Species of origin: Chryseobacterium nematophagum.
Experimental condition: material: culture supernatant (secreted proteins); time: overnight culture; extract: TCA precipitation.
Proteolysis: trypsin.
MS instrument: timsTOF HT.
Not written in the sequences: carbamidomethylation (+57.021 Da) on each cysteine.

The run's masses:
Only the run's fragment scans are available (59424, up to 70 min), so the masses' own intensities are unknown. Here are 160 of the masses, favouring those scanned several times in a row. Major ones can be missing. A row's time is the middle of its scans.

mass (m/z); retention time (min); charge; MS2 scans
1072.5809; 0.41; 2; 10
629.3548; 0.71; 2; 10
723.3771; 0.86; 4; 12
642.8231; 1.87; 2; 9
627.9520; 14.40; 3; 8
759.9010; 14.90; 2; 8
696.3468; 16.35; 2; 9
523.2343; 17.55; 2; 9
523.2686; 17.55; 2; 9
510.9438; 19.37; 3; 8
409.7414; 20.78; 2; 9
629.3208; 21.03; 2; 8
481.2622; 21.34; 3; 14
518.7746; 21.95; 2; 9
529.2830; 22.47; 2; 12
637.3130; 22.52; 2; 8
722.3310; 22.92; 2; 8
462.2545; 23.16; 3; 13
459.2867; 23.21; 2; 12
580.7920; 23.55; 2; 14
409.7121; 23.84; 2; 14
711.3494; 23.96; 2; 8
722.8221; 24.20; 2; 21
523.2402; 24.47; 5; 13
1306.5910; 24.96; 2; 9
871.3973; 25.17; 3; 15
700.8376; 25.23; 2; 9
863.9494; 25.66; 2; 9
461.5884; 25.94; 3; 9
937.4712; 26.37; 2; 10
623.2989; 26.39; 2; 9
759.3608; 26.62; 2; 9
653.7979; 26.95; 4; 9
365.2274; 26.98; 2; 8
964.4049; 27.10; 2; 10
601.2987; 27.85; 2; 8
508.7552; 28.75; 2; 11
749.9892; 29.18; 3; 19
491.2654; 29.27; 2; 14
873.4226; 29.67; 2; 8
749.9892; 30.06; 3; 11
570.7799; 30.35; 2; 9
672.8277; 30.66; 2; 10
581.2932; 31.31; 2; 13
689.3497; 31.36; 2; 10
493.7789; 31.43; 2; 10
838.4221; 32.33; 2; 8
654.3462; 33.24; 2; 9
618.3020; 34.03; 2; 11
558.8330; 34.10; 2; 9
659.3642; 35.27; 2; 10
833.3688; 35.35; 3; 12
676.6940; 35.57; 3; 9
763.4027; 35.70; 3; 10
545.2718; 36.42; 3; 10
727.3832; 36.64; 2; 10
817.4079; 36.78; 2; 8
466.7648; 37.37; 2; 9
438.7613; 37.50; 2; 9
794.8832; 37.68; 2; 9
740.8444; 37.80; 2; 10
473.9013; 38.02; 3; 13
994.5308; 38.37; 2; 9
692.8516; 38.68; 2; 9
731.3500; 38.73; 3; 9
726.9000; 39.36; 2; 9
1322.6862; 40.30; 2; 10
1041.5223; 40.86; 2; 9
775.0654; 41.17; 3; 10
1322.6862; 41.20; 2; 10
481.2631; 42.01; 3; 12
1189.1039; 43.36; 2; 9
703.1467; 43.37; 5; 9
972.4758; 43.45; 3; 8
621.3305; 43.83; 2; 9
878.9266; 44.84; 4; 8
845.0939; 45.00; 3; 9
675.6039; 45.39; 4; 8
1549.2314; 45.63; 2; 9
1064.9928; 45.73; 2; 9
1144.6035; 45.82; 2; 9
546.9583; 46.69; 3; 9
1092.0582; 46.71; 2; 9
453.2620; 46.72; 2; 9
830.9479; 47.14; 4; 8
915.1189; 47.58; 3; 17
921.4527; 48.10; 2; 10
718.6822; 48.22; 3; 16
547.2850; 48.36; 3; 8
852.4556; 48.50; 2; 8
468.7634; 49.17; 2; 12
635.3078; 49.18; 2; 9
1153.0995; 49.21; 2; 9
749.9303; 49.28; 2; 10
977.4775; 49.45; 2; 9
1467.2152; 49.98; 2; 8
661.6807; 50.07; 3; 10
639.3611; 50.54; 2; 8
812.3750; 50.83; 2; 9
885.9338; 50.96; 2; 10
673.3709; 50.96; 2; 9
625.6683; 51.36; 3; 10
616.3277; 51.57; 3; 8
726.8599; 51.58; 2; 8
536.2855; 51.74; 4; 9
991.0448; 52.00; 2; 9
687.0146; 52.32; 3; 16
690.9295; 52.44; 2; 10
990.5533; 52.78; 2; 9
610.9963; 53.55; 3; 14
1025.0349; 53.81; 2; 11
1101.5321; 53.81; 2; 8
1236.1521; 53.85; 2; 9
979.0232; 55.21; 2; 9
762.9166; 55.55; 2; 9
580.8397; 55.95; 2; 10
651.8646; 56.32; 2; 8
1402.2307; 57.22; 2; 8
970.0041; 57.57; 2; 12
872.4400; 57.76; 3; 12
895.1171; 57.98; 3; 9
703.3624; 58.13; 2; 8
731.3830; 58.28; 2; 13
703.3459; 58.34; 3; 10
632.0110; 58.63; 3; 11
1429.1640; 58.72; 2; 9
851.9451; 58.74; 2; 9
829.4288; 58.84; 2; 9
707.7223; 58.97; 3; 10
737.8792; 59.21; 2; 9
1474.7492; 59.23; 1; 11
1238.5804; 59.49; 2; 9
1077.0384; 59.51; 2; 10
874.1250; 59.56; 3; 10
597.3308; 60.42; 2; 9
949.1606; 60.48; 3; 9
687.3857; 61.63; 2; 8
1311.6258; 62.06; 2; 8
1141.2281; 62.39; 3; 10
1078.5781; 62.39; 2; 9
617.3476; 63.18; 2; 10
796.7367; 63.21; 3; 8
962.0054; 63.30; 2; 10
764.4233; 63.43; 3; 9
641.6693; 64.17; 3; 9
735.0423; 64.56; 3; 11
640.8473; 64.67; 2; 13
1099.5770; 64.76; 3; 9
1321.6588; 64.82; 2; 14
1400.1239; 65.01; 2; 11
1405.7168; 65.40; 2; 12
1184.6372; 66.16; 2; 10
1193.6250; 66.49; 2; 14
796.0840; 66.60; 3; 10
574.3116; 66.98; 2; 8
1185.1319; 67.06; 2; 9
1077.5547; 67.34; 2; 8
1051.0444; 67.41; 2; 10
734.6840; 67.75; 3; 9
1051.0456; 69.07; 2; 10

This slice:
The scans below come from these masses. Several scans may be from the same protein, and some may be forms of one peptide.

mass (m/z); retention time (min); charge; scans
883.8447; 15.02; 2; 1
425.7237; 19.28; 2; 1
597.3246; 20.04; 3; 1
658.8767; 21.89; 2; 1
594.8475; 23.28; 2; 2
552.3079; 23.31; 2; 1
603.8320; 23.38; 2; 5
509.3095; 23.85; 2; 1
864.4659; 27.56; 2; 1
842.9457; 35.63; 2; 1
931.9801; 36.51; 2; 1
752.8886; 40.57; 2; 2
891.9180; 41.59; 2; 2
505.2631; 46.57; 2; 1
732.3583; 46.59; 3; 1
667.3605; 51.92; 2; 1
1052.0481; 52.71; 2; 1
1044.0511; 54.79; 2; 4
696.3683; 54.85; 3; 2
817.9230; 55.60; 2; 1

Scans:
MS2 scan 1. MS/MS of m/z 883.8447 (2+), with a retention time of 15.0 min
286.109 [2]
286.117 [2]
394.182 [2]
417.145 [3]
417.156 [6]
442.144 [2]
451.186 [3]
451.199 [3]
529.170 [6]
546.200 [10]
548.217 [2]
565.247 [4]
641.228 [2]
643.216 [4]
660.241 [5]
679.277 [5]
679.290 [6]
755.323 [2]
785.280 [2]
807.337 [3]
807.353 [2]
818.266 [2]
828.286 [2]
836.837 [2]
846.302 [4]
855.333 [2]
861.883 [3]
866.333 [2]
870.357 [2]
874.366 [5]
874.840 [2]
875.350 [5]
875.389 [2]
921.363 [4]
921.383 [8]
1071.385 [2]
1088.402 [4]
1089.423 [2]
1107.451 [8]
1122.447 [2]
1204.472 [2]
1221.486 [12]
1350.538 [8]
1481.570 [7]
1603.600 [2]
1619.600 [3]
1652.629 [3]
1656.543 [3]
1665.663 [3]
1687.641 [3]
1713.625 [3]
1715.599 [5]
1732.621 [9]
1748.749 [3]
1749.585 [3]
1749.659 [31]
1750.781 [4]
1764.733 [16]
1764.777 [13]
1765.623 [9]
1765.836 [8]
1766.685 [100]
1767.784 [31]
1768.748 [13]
Matched peaks: y3 +SCK = 394.182 | y4 +G = 451.199 | y5 +N = 565.247 | y6 +N = 679.277 | y7 +Q = 807.337 | y8 +N = 921.383 | y10 +GE = 1107.451 | y11 +N = 1221.486 | y12 +E = 1350.538 | y13 +M = 1481.570 | y15 +GN = 1652.629 | b3 +NGN = 286.117 | b4 +M = 417.156 | b5 +E = 546.200 | b6 +N = 660.241 | b8 +GE = 846.302 | b10 +NQ = 1088.402 | y5-NH3 = 548.217 | y10-H2O = 1089.423 | y11-NH3 = 1204.472 | b5-NH3 = 529.170 | b6-NH3 = 643.216 | b8-H2O = 828.286 | b10-NH3 = 1071.385 | precursor-H2O²⁺ = 874.840 | precursor = 1766.685 | precursor-H2O²⁺ isotope = 875.350
Candidate: NGNMENGENQNNGSCK
Reliability: 0.99
Also possible: none close
Source protein: Type III effector (D1632_13980, A0A3M7L9J4)

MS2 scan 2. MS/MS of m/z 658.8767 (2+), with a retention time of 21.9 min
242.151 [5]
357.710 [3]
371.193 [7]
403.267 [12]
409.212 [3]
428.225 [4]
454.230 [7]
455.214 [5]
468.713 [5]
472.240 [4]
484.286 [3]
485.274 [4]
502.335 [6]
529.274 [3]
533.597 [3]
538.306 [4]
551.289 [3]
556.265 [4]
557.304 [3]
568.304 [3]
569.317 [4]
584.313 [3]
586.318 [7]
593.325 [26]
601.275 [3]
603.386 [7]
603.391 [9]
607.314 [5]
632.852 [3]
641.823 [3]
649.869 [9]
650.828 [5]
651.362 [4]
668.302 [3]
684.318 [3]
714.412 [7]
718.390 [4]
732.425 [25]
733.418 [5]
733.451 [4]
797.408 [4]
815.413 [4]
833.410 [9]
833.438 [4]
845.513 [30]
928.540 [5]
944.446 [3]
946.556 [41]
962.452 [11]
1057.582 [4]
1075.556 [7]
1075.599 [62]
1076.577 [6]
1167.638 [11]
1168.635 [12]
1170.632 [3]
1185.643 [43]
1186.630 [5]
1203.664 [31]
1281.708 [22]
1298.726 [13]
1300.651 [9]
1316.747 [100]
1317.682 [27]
Matched peaks: y3 +KQK = 403.267 | y4 +V = 502.335 | y5 +T = 603.386 | y6 +E = 732.425 | y7 +I = 845.513 | y8 +T = 946.556 | y9 +E = 1075.599 | y9²⁺ = 538.306 | y10 +Q = 1203.664 | b2 +LQ = 242.151 | b3 +E = 371.193 | b4 +T = 472.240 | b7 +IET = 815.413 | b10 +VKQ = 1170.632 | y6-H2O = 714.412 | y6-H2O²⁺ = 357.710 | y8-H2O = 928.540 | y9-H2O = 1057.582 | y10-H2O = 1185.643 | y10-NH3 = 1186.630 | y10-H2O²⁺ = 593.325 | b4-H2O = 454.230 | b4-NH3 = 455.214 | b5-NH3 = 568.304 | b7-H2O = 797.408 | precursor-H2O²⁺ = 649.869 | precursor = 1316.747
Candidate: LQETIETVKQK
Reliability: 0.99
Also possible: none close
Source protein: TerD family protein (D1632_16005, A0A3M7LC08)

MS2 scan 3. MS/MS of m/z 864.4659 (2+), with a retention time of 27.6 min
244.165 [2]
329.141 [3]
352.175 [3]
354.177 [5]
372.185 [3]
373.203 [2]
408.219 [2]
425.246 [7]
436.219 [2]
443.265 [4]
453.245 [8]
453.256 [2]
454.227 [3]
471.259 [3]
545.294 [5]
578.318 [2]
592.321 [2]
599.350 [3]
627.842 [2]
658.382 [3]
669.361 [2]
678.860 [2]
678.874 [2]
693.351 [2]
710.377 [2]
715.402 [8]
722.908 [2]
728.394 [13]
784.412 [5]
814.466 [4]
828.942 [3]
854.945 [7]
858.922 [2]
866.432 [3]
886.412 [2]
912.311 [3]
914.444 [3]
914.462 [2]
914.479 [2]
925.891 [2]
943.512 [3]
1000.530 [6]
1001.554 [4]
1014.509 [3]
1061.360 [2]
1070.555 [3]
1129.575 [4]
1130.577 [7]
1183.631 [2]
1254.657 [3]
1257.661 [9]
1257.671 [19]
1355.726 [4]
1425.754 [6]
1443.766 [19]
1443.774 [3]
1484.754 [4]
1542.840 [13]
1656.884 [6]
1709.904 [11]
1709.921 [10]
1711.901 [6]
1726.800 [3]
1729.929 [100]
Matched peaks: y2 +PK = 244.165 | y3 +E = 373.203 | y5 +AT = 545.294 | y6 +I = 658.382 | y7 +G = 715.402 | y8 +V = 814.466 | y9 +E = 943.512 | y10 +G = 1000.530 | y11 +E = 1129.575 | y12 +K = 1257.671 | y13²⁺ +V = 678.874 | y14 +S = 1443.766 | y15 +V = 1542.840 | y16 +N = 1656.884 | y16²⁺ = 828.942 | b4 = 372.185 | b5 +V = 471.259 | b6 +K = 599.350 | b7 +E = 728.394 | b9 +GE = 914.462 | b11 +VG = 1070.555 | b12 +I = 1183.631 | b12²⁺ = 592.321 | b13 +A = 1254.657 | b13²⁺ = 627.842 | b14 +T = 1355.726 | b15 +E = 1484.754 | y14-H2O = 1425.754 | b4-H2O = 354.177 | b5-H2O = 453.245 | b5-NH3 = 454.227 | b7-H2O = 710.377 | b14-H2O²⁺ = 669.361 | a5 = 443.265
Candidate: ANVSVKEGEVGIATEPK
Reliability: 0.99
Also possible: none close
Source protein: YceI family protein (D1632_15250, A0A3M7L848)

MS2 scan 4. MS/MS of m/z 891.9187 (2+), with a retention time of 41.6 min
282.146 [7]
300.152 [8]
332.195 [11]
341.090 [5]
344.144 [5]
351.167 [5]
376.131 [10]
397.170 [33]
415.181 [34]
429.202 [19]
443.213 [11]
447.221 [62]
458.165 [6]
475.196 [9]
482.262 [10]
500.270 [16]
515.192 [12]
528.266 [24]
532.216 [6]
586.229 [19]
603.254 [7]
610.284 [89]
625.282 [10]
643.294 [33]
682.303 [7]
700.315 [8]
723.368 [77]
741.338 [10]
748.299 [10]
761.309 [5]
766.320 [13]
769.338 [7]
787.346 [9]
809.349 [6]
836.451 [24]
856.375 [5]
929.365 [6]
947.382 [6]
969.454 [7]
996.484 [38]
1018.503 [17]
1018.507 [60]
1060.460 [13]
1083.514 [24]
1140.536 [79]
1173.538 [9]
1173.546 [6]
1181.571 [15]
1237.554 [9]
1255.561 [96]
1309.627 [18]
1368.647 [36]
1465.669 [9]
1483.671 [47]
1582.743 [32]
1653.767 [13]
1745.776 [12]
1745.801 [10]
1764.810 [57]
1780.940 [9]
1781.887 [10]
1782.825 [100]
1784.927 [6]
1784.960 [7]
Matched peaks: y3 +ANK = 332.195 | y4 +D = 447.221 | y5 +Y = 610.284 | y6 +L = 723.368 | y7 +I = 836.451 | y8 +C = 996.484 | y9 +S = 1083.514 | y10 +G = 1140.536 | y11 +D = 1255.561 | y12 +L = 1368.647 | y13 +D = 1483.671 | y14 +V = 1582.743 | y15 +A = 1653.767 | b3 +EAV = 300.152 | b4 +D = 415.181 | b5 +L = 528.266 | b6 +D = 643.294 | b7 +G = 700.315 | b8 +S = 787.346 | b9 +C = 947.382 | b10 +I = 1060.460 | b11 +L = 1173.546 | y11-H2O = 1237.554 | y13-H2O = 1465.669 | b3-H2O = 282.146 | b4-H2O = 397.170 | b6-H2O = 625.282 | b7-H2O = 682.303 | b8-H2O = 769.338 | b9-H2O = 929.365 | a5 = 500.270 | precursor = 1782.825 | internal-DLD = 344.144 | internal-VDLD = 443.213
Candidate: EAVDLDGSCILYDANK
Reliability: 0.99
Also possible: none close
Source protein: TerD family protein (D1632_16005, A0A3M7LC08)
Probably co-isolated: QSCVGAYPMECLQIK, 2+, precursor 892.42. Ions: b3 = 376.131 | b4 = 475.196 | b5 = 532.216 | b6 = 603.254 | b7 = 766.320 | y8 = 1018.507 | y9 = 1181.571 | y11 = 1309.627

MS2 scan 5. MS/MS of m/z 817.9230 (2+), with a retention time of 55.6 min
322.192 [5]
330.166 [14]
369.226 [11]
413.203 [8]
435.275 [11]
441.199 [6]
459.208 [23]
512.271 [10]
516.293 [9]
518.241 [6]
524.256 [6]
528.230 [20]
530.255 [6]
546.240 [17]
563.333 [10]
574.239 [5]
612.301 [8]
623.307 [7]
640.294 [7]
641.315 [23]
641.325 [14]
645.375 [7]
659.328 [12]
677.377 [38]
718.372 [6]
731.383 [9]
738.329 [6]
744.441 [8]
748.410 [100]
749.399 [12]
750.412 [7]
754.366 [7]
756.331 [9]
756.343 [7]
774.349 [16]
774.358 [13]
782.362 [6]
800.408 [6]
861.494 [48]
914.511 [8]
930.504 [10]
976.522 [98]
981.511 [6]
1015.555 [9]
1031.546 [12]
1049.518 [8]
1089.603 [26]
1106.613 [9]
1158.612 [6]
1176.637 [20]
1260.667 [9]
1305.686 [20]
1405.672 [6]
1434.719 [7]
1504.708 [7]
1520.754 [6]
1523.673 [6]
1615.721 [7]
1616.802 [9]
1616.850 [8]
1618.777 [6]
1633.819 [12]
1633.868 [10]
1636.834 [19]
Matched peaks: y2 +FR = 322.192 | y3 +L = 435.275 | y4 +Q = 563.333 | y5 +N = 677.377 | y6 +A = 748.410 | y7 +I = 861.494 | y8 +D = 976.522 | y9 +I = 1089.603 | y10 +S = 1176.637 | y11 +E = 1305.686 | y12 +E = 1434.719 | b3 +SLE = 330.166 | b4 +E = 459.208 | b5 +S = 546.240 | b6 +I = 659.328 | b7 +D = 774.349 | y6-NH3 = 731.383 | y10-H2O = 1158.612 | b4-H2O = 441.199 | b5-H2O = 528.230 | b6-H2O = 641.315 | b7-H2O = 756.343
Candidate: SLEESIDIANQLFR
Reliability: 0.99
Also possible: none close
Source protein: TolC family protein (D1632_15650, A0A3M7L9V1)

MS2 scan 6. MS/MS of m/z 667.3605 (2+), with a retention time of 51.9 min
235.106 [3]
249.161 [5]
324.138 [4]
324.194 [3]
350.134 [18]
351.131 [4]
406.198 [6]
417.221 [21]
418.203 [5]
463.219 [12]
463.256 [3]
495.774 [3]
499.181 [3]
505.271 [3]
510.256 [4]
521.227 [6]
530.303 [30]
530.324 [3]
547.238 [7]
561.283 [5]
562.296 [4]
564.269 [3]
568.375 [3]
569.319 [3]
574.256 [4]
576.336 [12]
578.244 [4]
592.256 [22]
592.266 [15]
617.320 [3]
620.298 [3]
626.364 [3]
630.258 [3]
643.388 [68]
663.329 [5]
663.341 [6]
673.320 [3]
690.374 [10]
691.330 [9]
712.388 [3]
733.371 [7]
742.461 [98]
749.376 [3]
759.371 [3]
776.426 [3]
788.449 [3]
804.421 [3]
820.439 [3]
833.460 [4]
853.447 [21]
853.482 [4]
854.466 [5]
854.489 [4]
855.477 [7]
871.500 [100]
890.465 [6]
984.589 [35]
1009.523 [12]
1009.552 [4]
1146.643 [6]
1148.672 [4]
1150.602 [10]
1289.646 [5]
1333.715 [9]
Matched peaks: y3 +NQR = 417.221 | y4 +L = 530.303 | y5 +L = 643.388 | y6 +V = 742.461 | y7 +E = 871.500 | y8 +L = 984.589 | b3 +ADY = 350.134 | b4 +L = 463.219 | b5 +E = 592.266 | b6 +V = 691.330 | b7 +L = 804.421 | y5-NH3 = 626.364 | y7-H2O = 853.482 | y7-NH3 = 854.466 | b5-H2O = 574.256 | b6-H2O = 673.320 | a5 = 564.269 | precursor = 1333.715 | internal-YLE = 406.198 | internal-DYLE = 521.227 | y7-H2O isotope = 854.489
Candidate: ADYLEVLLNQR
Reliability: 0.99
Also possible: none close
Source protein: TolC family protein (D1632_15650, A0A3M7L9V1)

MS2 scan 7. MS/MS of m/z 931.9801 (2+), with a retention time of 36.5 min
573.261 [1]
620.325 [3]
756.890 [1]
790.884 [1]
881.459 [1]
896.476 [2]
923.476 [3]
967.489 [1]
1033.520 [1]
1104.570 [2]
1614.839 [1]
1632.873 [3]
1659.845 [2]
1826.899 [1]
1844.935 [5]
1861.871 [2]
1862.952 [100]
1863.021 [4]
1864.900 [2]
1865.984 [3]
Matched peaks: y6 = 620.325 | y8 +YL = 896.476 | y9 +H = 1033.520 | y10 +A = 1104.570 | y15 = 1632.873 | y16²⁺ +E = 881.459 | b9 = 967.489 | b15 = 1659.845 | y15-H2O = 1614.839 | b14-H2O²⁺ = 756.890 | precursor-NH3²⁺ = 923.476 | precursor = 1862.952
Candidate: TEKESAIAHYLSTVEGK
Reliability: 0.90
Also possible: none close
Source protein: TolC family protein (D1632_15650, A0A3M7L9V1)

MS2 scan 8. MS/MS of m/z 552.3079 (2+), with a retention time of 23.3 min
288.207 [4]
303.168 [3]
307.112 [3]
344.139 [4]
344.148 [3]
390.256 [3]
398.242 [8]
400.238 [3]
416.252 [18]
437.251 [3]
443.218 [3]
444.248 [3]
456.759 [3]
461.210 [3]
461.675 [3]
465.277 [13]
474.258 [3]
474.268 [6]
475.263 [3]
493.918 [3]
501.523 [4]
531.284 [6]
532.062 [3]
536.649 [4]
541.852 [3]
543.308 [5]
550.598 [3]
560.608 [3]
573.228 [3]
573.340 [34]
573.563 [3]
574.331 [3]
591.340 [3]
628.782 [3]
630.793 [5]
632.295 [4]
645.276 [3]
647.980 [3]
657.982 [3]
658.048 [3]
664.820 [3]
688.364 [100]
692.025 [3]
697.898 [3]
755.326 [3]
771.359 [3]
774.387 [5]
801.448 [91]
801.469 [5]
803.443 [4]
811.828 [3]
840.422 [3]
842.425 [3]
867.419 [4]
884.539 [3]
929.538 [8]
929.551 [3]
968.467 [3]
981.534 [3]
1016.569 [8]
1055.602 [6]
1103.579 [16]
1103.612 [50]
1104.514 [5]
Matched peaks: y4 = 474.268 | y5 +V = 573.340 | y6 +D = 688.364 | y7 +L = 801.448 | y8 +K = 929.538 | y8²⁺ = 465.277 | y9 +S = 1016.569 | b3 +SSK = 303.168 | b4 +L = 416.252 | b5 +D = 531.284 | y8-NH3²⁺ = 456.759 | b4-H2O = 398.242 | precursor-H2O²⁺ = 543.308 | precursor = 1103.612 | internal-DVE = 344.148 | internal-DVEV = 443.218 | internal-SKLD = 444.248
Candidate: SSKLDVEVAR
Reliability: 0.99
Also possible: none close
Source protein: TolC family protein (D1632_15650, A0A3M7L9V1)

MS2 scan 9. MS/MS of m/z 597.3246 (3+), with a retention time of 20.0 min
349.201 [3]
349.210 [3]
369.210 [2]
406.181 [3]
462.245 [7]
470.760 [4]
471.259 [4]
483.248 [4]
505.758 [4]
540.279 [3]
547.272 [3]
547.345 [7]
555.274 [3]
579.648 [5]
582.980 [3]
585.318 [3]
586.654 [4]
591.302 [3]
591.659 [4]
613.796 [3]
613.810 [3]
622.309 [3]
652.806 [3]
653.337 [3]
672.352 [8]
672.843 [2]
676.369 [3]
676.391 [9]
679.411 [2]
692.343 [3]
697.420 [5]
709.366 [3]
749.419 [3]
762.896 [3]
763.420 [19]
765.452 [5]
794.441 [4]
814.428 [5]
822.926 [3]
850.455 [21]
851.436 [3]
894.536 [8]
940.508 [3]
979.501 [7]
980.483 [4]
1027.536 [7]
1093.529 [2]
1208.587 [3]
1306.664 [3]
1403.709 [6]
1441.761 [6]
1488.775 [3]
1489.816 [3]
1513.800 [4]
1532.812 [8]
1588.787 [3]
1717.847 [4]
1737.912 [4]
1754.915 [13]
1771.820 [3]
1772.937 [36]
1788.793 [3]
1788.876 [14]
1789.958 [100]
Matched peaks: y3 +TTK = 349.210 | y5 +VV = 547.345 | y6 +E = 676.391 | y7 +S = 763.420 | y8 +S = 850.455 | y9 +E = 979.501 | y10 +N = 1093.529 | y10²⁺ = 547.272 | y14 = 1532.812 | b6 = 697.420 | b8 +NE = 940.508 | b8²⁺ = 470.760 | b9 +S = 1027.536 | b11²⁺ +SE = 622.309 | b13 +VV = 1441.761 | y15-NH3²⁺ = 822.926 | b3-NH3 = 369.210 | b6-H2O = 679.411 | b7-NH3 = 794.441 | b8-NH3²⁺ = 462.245 | b9-NH3²⁺ = 505.758 | b11-NH3²⁺ = 613.796 | b14-H2O²⁺ = 762.896 | precursor-NH3³⁺ = 591.659 | precursor = 1789.958 | internal-PLTNE = 555.274 | b8²⁺ isotope = 471.259
Candidate: KEKPLTNESSEVVTTK
Reliability: 0.99
Also possible: none close
Source protein: YceI family protein (D1632_15250, A0A3M7L848)

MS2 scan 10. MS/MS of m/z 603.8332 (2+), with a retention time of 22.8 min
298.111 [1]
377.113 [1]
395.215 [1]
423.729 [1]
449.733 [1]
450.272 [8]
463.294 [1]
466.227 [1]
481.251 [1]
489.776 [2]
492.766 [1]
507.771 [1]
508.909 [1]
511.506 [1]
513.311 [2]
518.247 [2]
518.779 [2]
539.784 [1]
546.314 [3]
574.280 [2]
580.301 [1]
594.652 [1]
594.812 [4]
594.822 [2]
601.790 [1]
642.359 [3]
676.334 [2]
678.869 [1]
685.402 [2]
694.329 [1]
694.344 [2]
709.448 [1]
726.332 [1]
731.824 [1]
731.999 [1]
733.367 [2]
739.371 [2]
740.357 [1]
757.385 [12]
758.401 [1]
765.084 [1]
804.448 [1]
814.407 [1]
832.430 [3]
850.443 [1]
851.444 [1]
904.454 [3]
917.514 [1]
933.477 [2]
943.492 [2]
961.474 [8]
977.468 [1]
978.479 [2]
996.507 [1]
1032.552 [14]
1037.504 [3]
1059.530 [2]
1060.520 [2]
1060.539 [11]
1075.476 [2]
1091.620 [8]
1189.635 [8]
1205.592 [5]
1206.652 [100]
Matched peaks: y4 = 450.272 | y6 +ED = 694.344 | y7 +R = 850.443 | y8²⁺ +K = 489.776 | y9 +I = 1091.620 | y9²⁺ = 546.314 | b4 = 513.311 | b5 +E = 642.359 | b6 +D = 757.385 | b7 +F = 904.454 | b8 +G = 961.474 | b9 +V = 1060.539 | y6-H2O = 676.334 | y7-H2O = 832.430 | b6-H2O = 739.371 | b6-NH3 = 740.357 | a8 = 933.477 | a9 = 1032.552 | precursor-H2O²⁺ = 594.822 | precursor = 1206.652
Candidate: DIKREDFGVK
Reliability: 0.99
Also possible: none close
Source protein: YceI family protein (D1632_15250, A0A3M7L848)

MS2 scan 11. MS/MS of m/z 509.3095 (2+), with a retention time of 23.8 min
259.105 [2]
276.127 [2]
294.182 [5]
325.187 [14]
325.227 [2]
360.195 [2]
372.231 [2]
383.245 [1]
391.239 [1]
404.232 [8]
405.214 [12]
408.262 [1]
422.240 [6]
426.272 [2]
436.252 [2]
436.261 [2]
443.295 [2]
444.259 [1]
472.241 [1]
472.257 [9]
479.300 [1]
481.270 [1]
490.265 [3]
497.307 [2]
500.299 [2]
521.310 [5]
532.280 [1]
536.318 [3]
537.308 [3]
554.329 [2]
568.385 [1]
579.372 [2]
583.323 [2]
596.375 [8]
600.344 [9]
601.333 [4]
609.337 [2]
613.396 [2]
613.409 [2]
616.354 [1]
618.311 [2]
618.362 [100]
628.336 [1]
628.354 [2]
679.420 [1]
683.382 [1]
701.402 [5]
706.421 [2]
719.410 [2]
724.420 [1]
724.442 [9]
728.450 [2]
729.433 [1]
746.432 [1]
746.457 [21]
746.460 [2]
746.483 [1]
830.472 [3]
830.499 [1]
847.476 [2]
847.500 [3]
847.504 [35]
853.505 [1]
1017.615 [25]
Matched peaks: y2 +FK = 294.182 | y3 +Q = 422.240 | y4 +V = 521.310 | y5 +P = 618.362 | y6 +K = 746.457 | y7 +T = 847.504 | b5 = 497.307 | b6 +V = 596.375 | b7 +Q = 724.442 | b8²⁺ +F = 436.252 | y3-H2O = 404.232 | y3-NH3 = 405.214 | y5-NH3 = 601.333 | y6-NH3 = 729.433 | y7-NH3 = 830.472 | b5-H2O = 479.300 | b7-H2O = 706.421 | b8-H2O = 853.505 | a6 = 568.385 | precursor-H2O²⁺ = 500.299 | precursor = 1017.615 | internal-PVQ = 325.187 | internal-TKPV = 426.272 | internal-PVQF = 472.257
Candidate: GITKPVQFK
Reliability: 0.99
Also possible: none close
Source protein: YceI family protein (D1632_15250, A0A3M7L848)

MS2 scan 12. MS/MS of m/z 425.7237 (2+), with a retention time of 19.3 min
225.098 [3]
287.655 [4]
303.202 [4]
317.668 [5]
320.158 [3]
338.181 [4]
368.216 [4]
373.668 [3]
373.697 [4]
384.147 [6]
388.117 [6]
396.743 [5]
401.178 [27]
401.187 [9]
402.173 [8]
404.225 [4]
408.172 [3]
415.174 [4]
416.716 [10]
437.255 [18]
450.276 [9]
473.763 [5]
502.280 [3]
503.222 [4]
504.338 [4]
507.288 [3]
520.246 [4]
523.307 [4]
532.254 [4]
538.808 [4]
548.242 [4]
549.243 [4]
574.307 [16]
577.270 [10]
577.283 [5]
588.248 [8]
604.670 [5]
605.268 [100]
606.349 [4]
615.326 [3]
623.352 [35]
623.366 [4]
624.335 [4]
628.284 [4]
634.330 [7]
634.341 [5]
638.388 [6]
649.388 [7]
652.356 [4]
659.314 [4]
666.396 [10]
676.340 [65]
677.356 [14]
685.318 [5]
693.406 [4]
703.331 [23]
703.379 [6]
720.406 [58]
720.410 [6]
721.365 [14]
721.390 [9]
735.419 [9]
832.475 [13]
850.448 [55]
Matched peaks: nothing assigned
Candidate: unassigned

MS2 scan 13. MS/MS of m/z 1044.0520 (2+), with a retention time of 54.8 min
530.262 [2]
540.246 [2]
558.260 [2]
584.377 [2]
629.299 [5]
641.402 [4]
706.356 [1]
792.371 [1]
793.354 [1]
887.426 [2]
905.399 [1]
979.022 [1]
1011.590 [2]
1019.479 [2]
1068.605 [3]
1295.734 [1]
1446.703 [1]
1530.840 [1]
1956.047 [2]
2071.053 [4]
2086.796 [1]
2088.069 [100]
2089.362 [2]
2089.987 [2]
Matched peaks: y5 = 584.377 | y6 +G = 641.402 | y10 = 1011.590 | y11 +G = 1068.605 | y13 +NL = 1295.734 | y19 = 1956.047 | b5 = 558.260 | b6 +A = 629.299 | b7 +Y = 792.371 | b9 +NL = 1019.479 | b14 = 1446.703 | b5-H2O = 540.246 | a5 = 530.262
Candidate: MPESIAYNLGGELAGPLINK
Reliability: 0.90
Also possible: none close
Source protein: TolC family protein (D1632_15650, A0A3M7L9V1)

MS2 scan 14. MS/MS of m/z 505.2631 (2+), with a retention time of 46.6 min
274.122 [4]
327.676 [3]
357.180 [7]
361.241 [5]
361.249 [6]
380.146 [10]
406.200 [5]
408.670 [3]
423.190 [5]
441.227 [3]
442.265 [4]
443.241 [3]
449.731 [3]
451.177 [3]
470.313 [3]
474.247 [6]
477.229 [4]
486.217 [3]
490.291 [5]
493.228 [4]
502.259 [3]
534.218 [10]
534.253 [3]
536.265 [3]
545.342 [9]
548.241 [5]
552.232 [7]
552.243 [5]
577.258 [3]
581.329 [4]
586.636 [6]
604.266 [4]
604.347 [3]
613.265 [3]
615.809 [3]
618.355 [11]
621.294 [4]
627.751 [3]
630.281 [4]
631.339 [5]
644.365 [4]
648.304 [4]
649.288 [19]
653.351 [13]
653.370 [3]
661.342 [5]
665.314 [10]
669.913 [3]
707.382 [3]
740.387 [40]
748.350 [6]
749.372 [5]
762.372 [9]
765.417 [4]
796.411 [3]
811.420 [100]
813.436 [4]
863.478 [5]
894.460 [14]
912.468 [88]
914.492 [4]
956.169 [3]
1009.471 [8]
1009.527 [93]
Matched peaks: y3 +ITK = 361.241 | y4 +E = 490.291 | y5 +Y = 653.351 | y6 +S = 740.387 | y7 +A = 811.420 | y8 +T = 912.468 | b4 = 357.180 | b6 +YE = 649.288 | b7 +I = 762.372 | y8-H2O = 894.460 | a6 = 621.294 | precursor = 1009.527 | internal-SYE = 380.146 | internal-YEI = 406.200 | internal-TASY = 423.190
Candidate: PTASYEITK
Reliability: 0.99
Also possible: none close
Source protein: YceI family protein (D1632_15250, A0A3M7L848)

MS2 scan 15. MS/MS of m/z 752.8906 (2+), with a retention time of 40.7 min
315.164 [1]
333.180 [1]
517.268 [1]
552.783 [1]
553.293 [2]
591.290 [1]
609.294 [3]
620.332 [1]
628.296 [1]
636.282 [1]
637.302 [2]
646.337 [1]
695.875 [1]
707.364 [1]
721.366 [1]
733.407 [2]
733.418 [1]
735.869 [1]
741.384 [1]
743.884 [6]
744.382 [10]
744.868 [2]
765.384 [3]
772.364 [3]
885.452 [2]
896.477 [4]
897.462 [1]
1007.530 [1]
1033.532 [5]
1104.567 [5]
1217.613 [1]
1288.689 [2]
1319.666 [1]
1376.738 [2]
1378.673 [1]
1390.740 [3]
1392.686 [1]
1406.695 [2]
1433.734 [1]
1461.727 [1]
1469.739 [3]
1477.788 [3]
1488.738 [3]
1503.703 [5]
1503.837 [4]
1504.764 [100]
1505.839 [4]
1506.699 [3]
Against scan 7, the neutral mass is about 358.18 Da lighter. The peaks in common include that scan's y6, y8, y9 and y10.
Matched peaks: y3 +EGK = 333.180 | y6 +STV = 620.332 | y7 +L = 733.407 | y8 +Y = 896.477 | y9 +H = 1033.532 | y9²⁺ = 517.268 | y10 +A = 1104.567 | y10²⁺ = 552.783 | y12 +AI = 1288.689 | b6 = 609.294 | b7 +Y = 772.364 | b8 +L = 885.452 | y3-H2O = 315.164 | b6-H2O = 591.290 | precursor-H2O²⁺ = 743.884 | precursor-NH3²⁺ = 744.382 | precursor = 1504.764
Candidate: ESAIAHYLSTVEGK
Reliability: 0.99
Also possible: none close
Source protein: TolC family protein (D1632_15650, A0A3M7L9V1)

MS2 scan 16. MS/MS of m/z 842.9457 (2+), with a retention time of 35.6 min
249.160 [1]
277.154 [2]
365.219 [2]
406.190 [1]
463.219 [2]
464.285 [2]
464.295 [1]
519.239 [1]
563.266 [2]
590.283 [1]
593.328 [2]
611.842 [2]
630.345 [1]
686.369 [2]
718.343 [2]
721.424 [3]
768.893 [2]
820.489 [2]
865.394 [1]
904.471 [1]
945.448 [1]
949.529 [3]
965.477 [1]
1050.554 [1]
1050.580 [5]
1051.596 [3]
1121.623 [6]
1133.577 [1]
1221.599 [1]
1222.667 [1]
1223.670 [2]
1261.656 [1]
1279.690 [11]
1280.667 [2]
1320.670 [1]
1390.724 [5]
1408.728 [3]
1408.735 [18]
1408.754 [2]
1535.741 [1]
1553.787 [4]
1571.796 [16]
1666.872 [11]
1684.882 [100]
Matched peaks: y3 +FAK = 365.219 | y4 +V = 464.285 | y5 +E = 593.328 | y6 +K = 721.424 | y7 +V = 820.489 | y8 +Q[Deamidated] = 949.529 | y9 +T = 1050.580 | y10 +A = 1121.623 | y11 +T = 1222.667 | y11²⁺ = 611.842 | y12 +G = 1279.690 | y13 +E = 1408.735 | y14 +Y = 1571.796 | b2 +IY = 277.154 | b4 +EG = 463.219 | b8 = 865.394 | b11 +VKE = 1221.599 | b12 +V = 1320.670 | y13-H2O = 1390.724 | y14-H2O = 1553.787 | b7-H2O = 718.343 | a2 = 249.160 | precursor = 1684.882
Candidate: IYEGTATQ[Deamidated]VKEVFAK
Reliability: 0.99
Also possible: none close
Source protein: TerD family protein (D1632_16005, A0A3M7LC08)

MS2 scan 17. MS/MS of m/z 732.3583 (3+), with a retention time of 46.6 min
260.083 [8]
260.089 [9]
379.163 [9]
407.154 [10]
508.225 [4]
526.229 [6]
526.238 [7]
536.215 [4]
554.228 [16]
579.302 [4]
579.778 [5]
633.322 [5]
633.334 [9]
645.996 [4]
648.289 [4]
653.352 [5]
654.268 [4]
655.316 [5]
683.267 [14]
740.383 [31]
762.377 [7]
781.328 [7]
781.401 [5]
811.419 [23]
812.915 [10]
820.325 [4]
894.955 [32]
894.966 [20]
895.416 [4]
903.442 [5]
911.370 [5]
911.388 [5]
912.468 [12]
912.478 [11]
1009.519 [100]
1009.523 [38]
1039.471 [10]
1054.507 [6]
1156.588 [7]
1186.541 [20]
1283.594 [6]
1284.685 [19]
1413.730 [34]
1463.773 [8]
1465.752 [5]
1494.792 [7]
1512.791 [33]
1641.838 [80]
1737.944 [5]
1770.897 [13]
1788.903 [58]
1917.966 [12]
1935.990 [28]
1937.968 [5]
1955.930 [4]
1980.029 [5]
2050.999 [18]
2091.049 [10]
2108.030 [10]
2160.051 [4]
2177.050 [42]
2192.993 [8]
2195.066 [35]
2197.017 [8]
Relative to scan 14, this peptide measures about 1185.54 Da heavier. Recurring here: that scan's y5, y6, y7 and y8.
Matched peaks: y5 = 653.352 | y6 +S = 740.383 | y7 +A = 811.419 | y8 +T = 912.468 | y9 +P = 1009.519 | y10 +F = 1156.588 | y11 +K = 1284.685 | y12 +E = 1413.730 | y13 +V = 1512.791 | y14 +E = 1641.838 | y15 +F = 1788.903 | y15²⁺ = 894.955 | y16 +F = 1935.990 | y16³⁺ = 645.996 | y17 +D = 2050.999 | y18 +G = 2108.030 | y18²⁺ = 1054.507 | b3 +SGD = 260.089 | b4 +F = 407.154 | b5 +F = 554.228 | b6 +E = 683.267 | b8 +VE = 911.370 | b9 +K = 1039.471 | b10 +F = 1186.541 | b11 +P = 1283.594 | y13-H2O = 1494.792 | y14-NH3²⁺ = 812.915 | y15-H2O = 1770.897 | y16-H2O = 1917.966 | b5-H2O = 536.215 | a4 = 379.163 | a5 = 526.229 | precursor = 2195.066
Candidate: SGDFFEVEKFPTASYEITK
Reliability: 0.99
Also possible: none close
Source protein: YceI family protein (D1632_15250, A0A3M7L848)

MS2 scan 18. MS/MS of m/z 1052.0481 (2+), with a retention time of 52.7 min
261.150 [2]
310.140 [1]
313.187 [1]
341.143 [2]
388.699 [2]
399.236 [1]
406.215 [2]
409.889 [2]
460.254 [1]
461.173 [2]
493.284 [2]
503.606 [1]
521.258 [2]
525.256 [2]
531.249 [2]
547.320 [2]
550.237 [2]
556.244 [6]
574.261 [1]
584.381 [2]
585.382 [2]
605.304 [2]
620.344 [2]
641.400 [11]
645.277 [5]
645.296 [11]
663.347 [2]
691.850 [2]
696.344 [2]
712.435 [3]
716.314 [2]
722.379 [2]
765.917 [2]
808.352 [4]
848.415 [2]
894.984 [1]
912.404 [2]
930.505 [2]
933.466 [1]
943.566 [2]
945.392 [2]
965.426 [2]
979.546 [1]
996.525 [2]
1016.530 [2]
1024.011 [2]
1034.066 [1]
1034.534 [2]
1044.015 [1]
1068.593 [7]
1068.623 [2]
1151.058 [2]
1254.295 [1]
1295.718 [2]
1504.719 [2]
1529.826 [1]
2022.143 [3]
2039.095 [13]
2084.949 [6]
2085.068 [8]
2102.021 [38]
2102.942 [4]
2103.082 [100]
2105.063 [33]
Compared with scan 13, the neutral mass is about 15.99 Da heavier. Recurring here: scan 13's y5, y6, y11 and y13. Moved by the same mass: scan 13's b5 to 574.261, b6 to 645.296, b7 to 808.352.
Matched peaks: y5 = 584.381 | y6 +G = 641.400 | y7 +A = 712.435 | y11 = 1068.593 | y13 +NL = 1295.718 | y15 +AY = 1529.826 | b4 = 461.173 | b5 +I = 574.261 | b6 +A = 645.296 | b7 +Y = 808.352 | b3-CH4SO = 310.140 | b5-H2O = 556.244 | precursor = 2103.082
Candidate: M[Oxidation]PESIAYNLGGELAGPLINK
Reliability: 0.90
Also possible: none close
Source protein: TolC family protein (D1632_15650, A0A3M7L9V1)

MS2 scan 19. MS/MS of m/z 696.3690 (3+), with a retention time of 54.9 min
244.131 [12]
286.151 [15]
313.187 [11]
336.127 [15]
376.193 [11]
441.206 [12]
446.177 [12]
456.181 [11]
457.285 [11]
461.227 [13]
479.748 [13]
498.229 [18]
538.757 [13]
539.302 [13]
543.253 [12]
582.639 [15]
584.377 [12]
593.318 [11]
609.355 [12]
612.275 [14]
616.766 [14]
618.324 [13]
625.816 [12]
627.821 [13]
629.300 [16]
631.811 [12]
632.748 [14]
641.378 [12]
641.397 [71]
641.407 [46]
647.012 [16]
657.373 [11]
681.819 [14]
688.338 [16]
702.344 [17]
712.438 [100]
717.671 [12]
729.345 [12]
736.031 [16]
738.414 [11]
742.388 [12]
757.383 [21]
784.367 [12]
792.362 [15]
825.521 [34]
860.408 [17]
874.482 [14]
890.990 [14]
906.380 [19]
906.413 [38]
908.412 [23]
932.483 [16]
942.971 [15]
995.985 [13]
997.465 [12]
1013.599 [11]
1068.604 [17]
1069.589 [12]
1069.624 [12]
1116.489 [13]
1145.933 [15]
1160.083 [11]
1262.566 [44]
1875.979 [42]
The same neutral mass as scan 13, at another charge and at about the same time. Shared peaks include that scan's b6, b7, y5, y6 and y11.
Matched peaks: y5 = 584.377 | y6 +G = 641.397 | y7 +A = 712.438 | y8 +L = 825.521 | y11 +GGE = 1068.604 | b6 = 629.300 | b7 +Y = 792.362 | b8 +N = 906.413 | b12 = 1262.566 | y2-NH3 = 244.131 | b11-NH3 = 1116.489
Candidate: MPESIAYNLGGELAGPLINK
Reliability: 0.90
Also possible: none close
Source protein: TolC family protein (D1632_15650, A0A3M7L9V1)

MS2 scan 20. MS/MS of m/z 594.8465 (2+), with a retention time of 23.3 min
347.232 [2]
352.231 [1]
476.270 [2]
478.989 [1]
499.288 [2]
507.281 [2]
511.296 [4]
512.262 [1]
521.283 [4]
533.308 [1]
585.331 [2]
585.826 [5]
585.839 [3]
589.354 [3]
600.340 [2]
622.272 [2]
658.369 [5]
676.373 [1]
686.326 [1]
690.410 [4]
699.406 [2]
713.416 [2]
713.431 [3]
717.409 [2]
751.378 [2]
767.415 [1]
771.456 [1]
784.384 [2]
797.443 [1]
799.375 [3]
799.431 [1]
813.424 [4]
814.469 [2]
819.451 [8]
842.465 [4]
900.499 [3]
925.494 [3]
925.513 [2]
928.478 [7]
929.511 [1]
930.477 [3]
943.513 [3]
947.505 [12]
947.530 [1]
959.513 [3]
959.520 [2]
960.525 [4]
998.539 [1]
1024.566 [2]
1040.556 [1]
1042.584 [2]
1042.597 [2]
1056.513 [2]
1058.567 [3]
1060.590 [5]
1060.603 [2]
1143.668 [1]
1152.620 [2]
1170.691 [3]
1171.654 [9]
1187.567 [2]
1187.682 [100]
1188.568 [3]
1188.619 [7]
Matched peaks: y3 +TVK = 347.232 | y4 +E = 476.270 | y5 +I = 589.354 | y6 +T = 690.410 | y7 +E = 819.451 | y8 +Q = 947.505 | y9 +L = 1060.590 | b4 = 499.288 | b5 +T = 600.340 | b6 +I = 713.416 | b7 +E = 842.465 | b8 +T = 943.513 | b9 +V = 1042.584 | y8-H2O = 929.511 | y8-NH3 = 930.477 | b3-H2O = 352.231 | b8-H2O = 925.494 | b9-H2O = 1024.566 | a7 = 814.469 | precursor-H2O²⁺ = 585.839
Candidate: KLQETIETVK
Reliability: 0.99
Also possible: none close
Source protein: TerD family protein (D1632_16005, A0A3M7LC08)

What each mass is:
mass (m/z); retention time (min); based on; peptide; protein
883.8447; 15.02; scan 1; NGNMENGENQNNGSCK; Type III effector (A0A3M7L9J4)
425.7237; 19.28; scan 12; not assigned; -
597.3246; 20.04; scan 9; KEKPLTNESSEVVTTK; YceI family protein (A0A3M7L848)
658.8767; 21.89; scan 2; LQETIETVKQK; TerD family protein (A0A3M7LC08)
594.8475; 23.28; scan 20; KLQETIETVK; TerD family protein (A0A3M7LC08)
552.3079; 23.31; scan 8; SSKLDVEVAR; TolC family protein (A0A3M7L9V1)
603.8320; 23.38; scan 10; DIKREDFGVK; YceI family protein (A0A3M7L848)
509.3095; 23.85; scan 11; GITKPVQFK; YceI family protein (A0A3M7L848)
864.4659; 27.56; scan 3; ANVSVKEGEVGIATEPK; YceI family protein (A0A3M7L848)
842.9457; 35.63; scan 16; IYEGTATQ[Deamidated]VKEVFAK; TerD family protein (A0A3M7LC08)
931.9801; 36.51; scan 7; TEKESAIAHYLSTVEGK; TolC family protein (A0A3M7L9V1)
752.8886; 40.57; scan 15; ESAIAHYLSTVEGK; TolC family protein (A0A3M7L9V1)
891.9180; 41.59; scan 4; EAVDLDGSCILYDANK; TerD family protein (A0A3M7LC08)
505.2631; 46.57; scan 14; PTASYEITK; YceI family protein (A0A3M7L848)
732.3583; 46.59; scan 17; SGDFFEVEKFPTASYEITK; YceI family protein (A0A3M7L848)
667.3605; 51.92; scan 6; ADYLEVLLNQR; TolC family protein (A0A3M7L9V1)
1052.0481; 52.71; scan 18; M[Oxidation]PESIAYNLGGELAGPLINK; TolC family protein (A0A3M7L9V1)
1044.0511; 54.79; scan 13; MPESIAYNLGGELAGPLINK; TolC family protein (A0A3M7L9V1)
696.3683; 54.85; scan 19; MPESIAYNLGGELAGPLINK; TolC family protein (A0A3M7L9V1)
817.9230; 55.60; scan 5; SLEESIDIANQLFR; TolC family protein (A0A3M7L9V1)

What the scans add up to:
- Scans 2, 4, 16 and 20: 4 peptides of TerD family protein (D1632_16005, A0A3M7LC08). These scans cover residues 45-60, 136-150 and 190-201 of its 203 residues.
- Scans 3, 9, 10, 11, 14 and 17: 6 peptides of YceI family protein (D1632_15250, A0A3M7L848). These scans cover residues 24-39, 119-137 and 158-193 of its 219 residues.
- Scans 5, 6, 7, 8, 13, 15, 18 and 19: 6 peptides of TolC family protein (D1632_15650, A0A3M7L9V1). These scans cover residues 167-183, 317-326, 352-371, 426-439 and 443-453 of its 485 residues.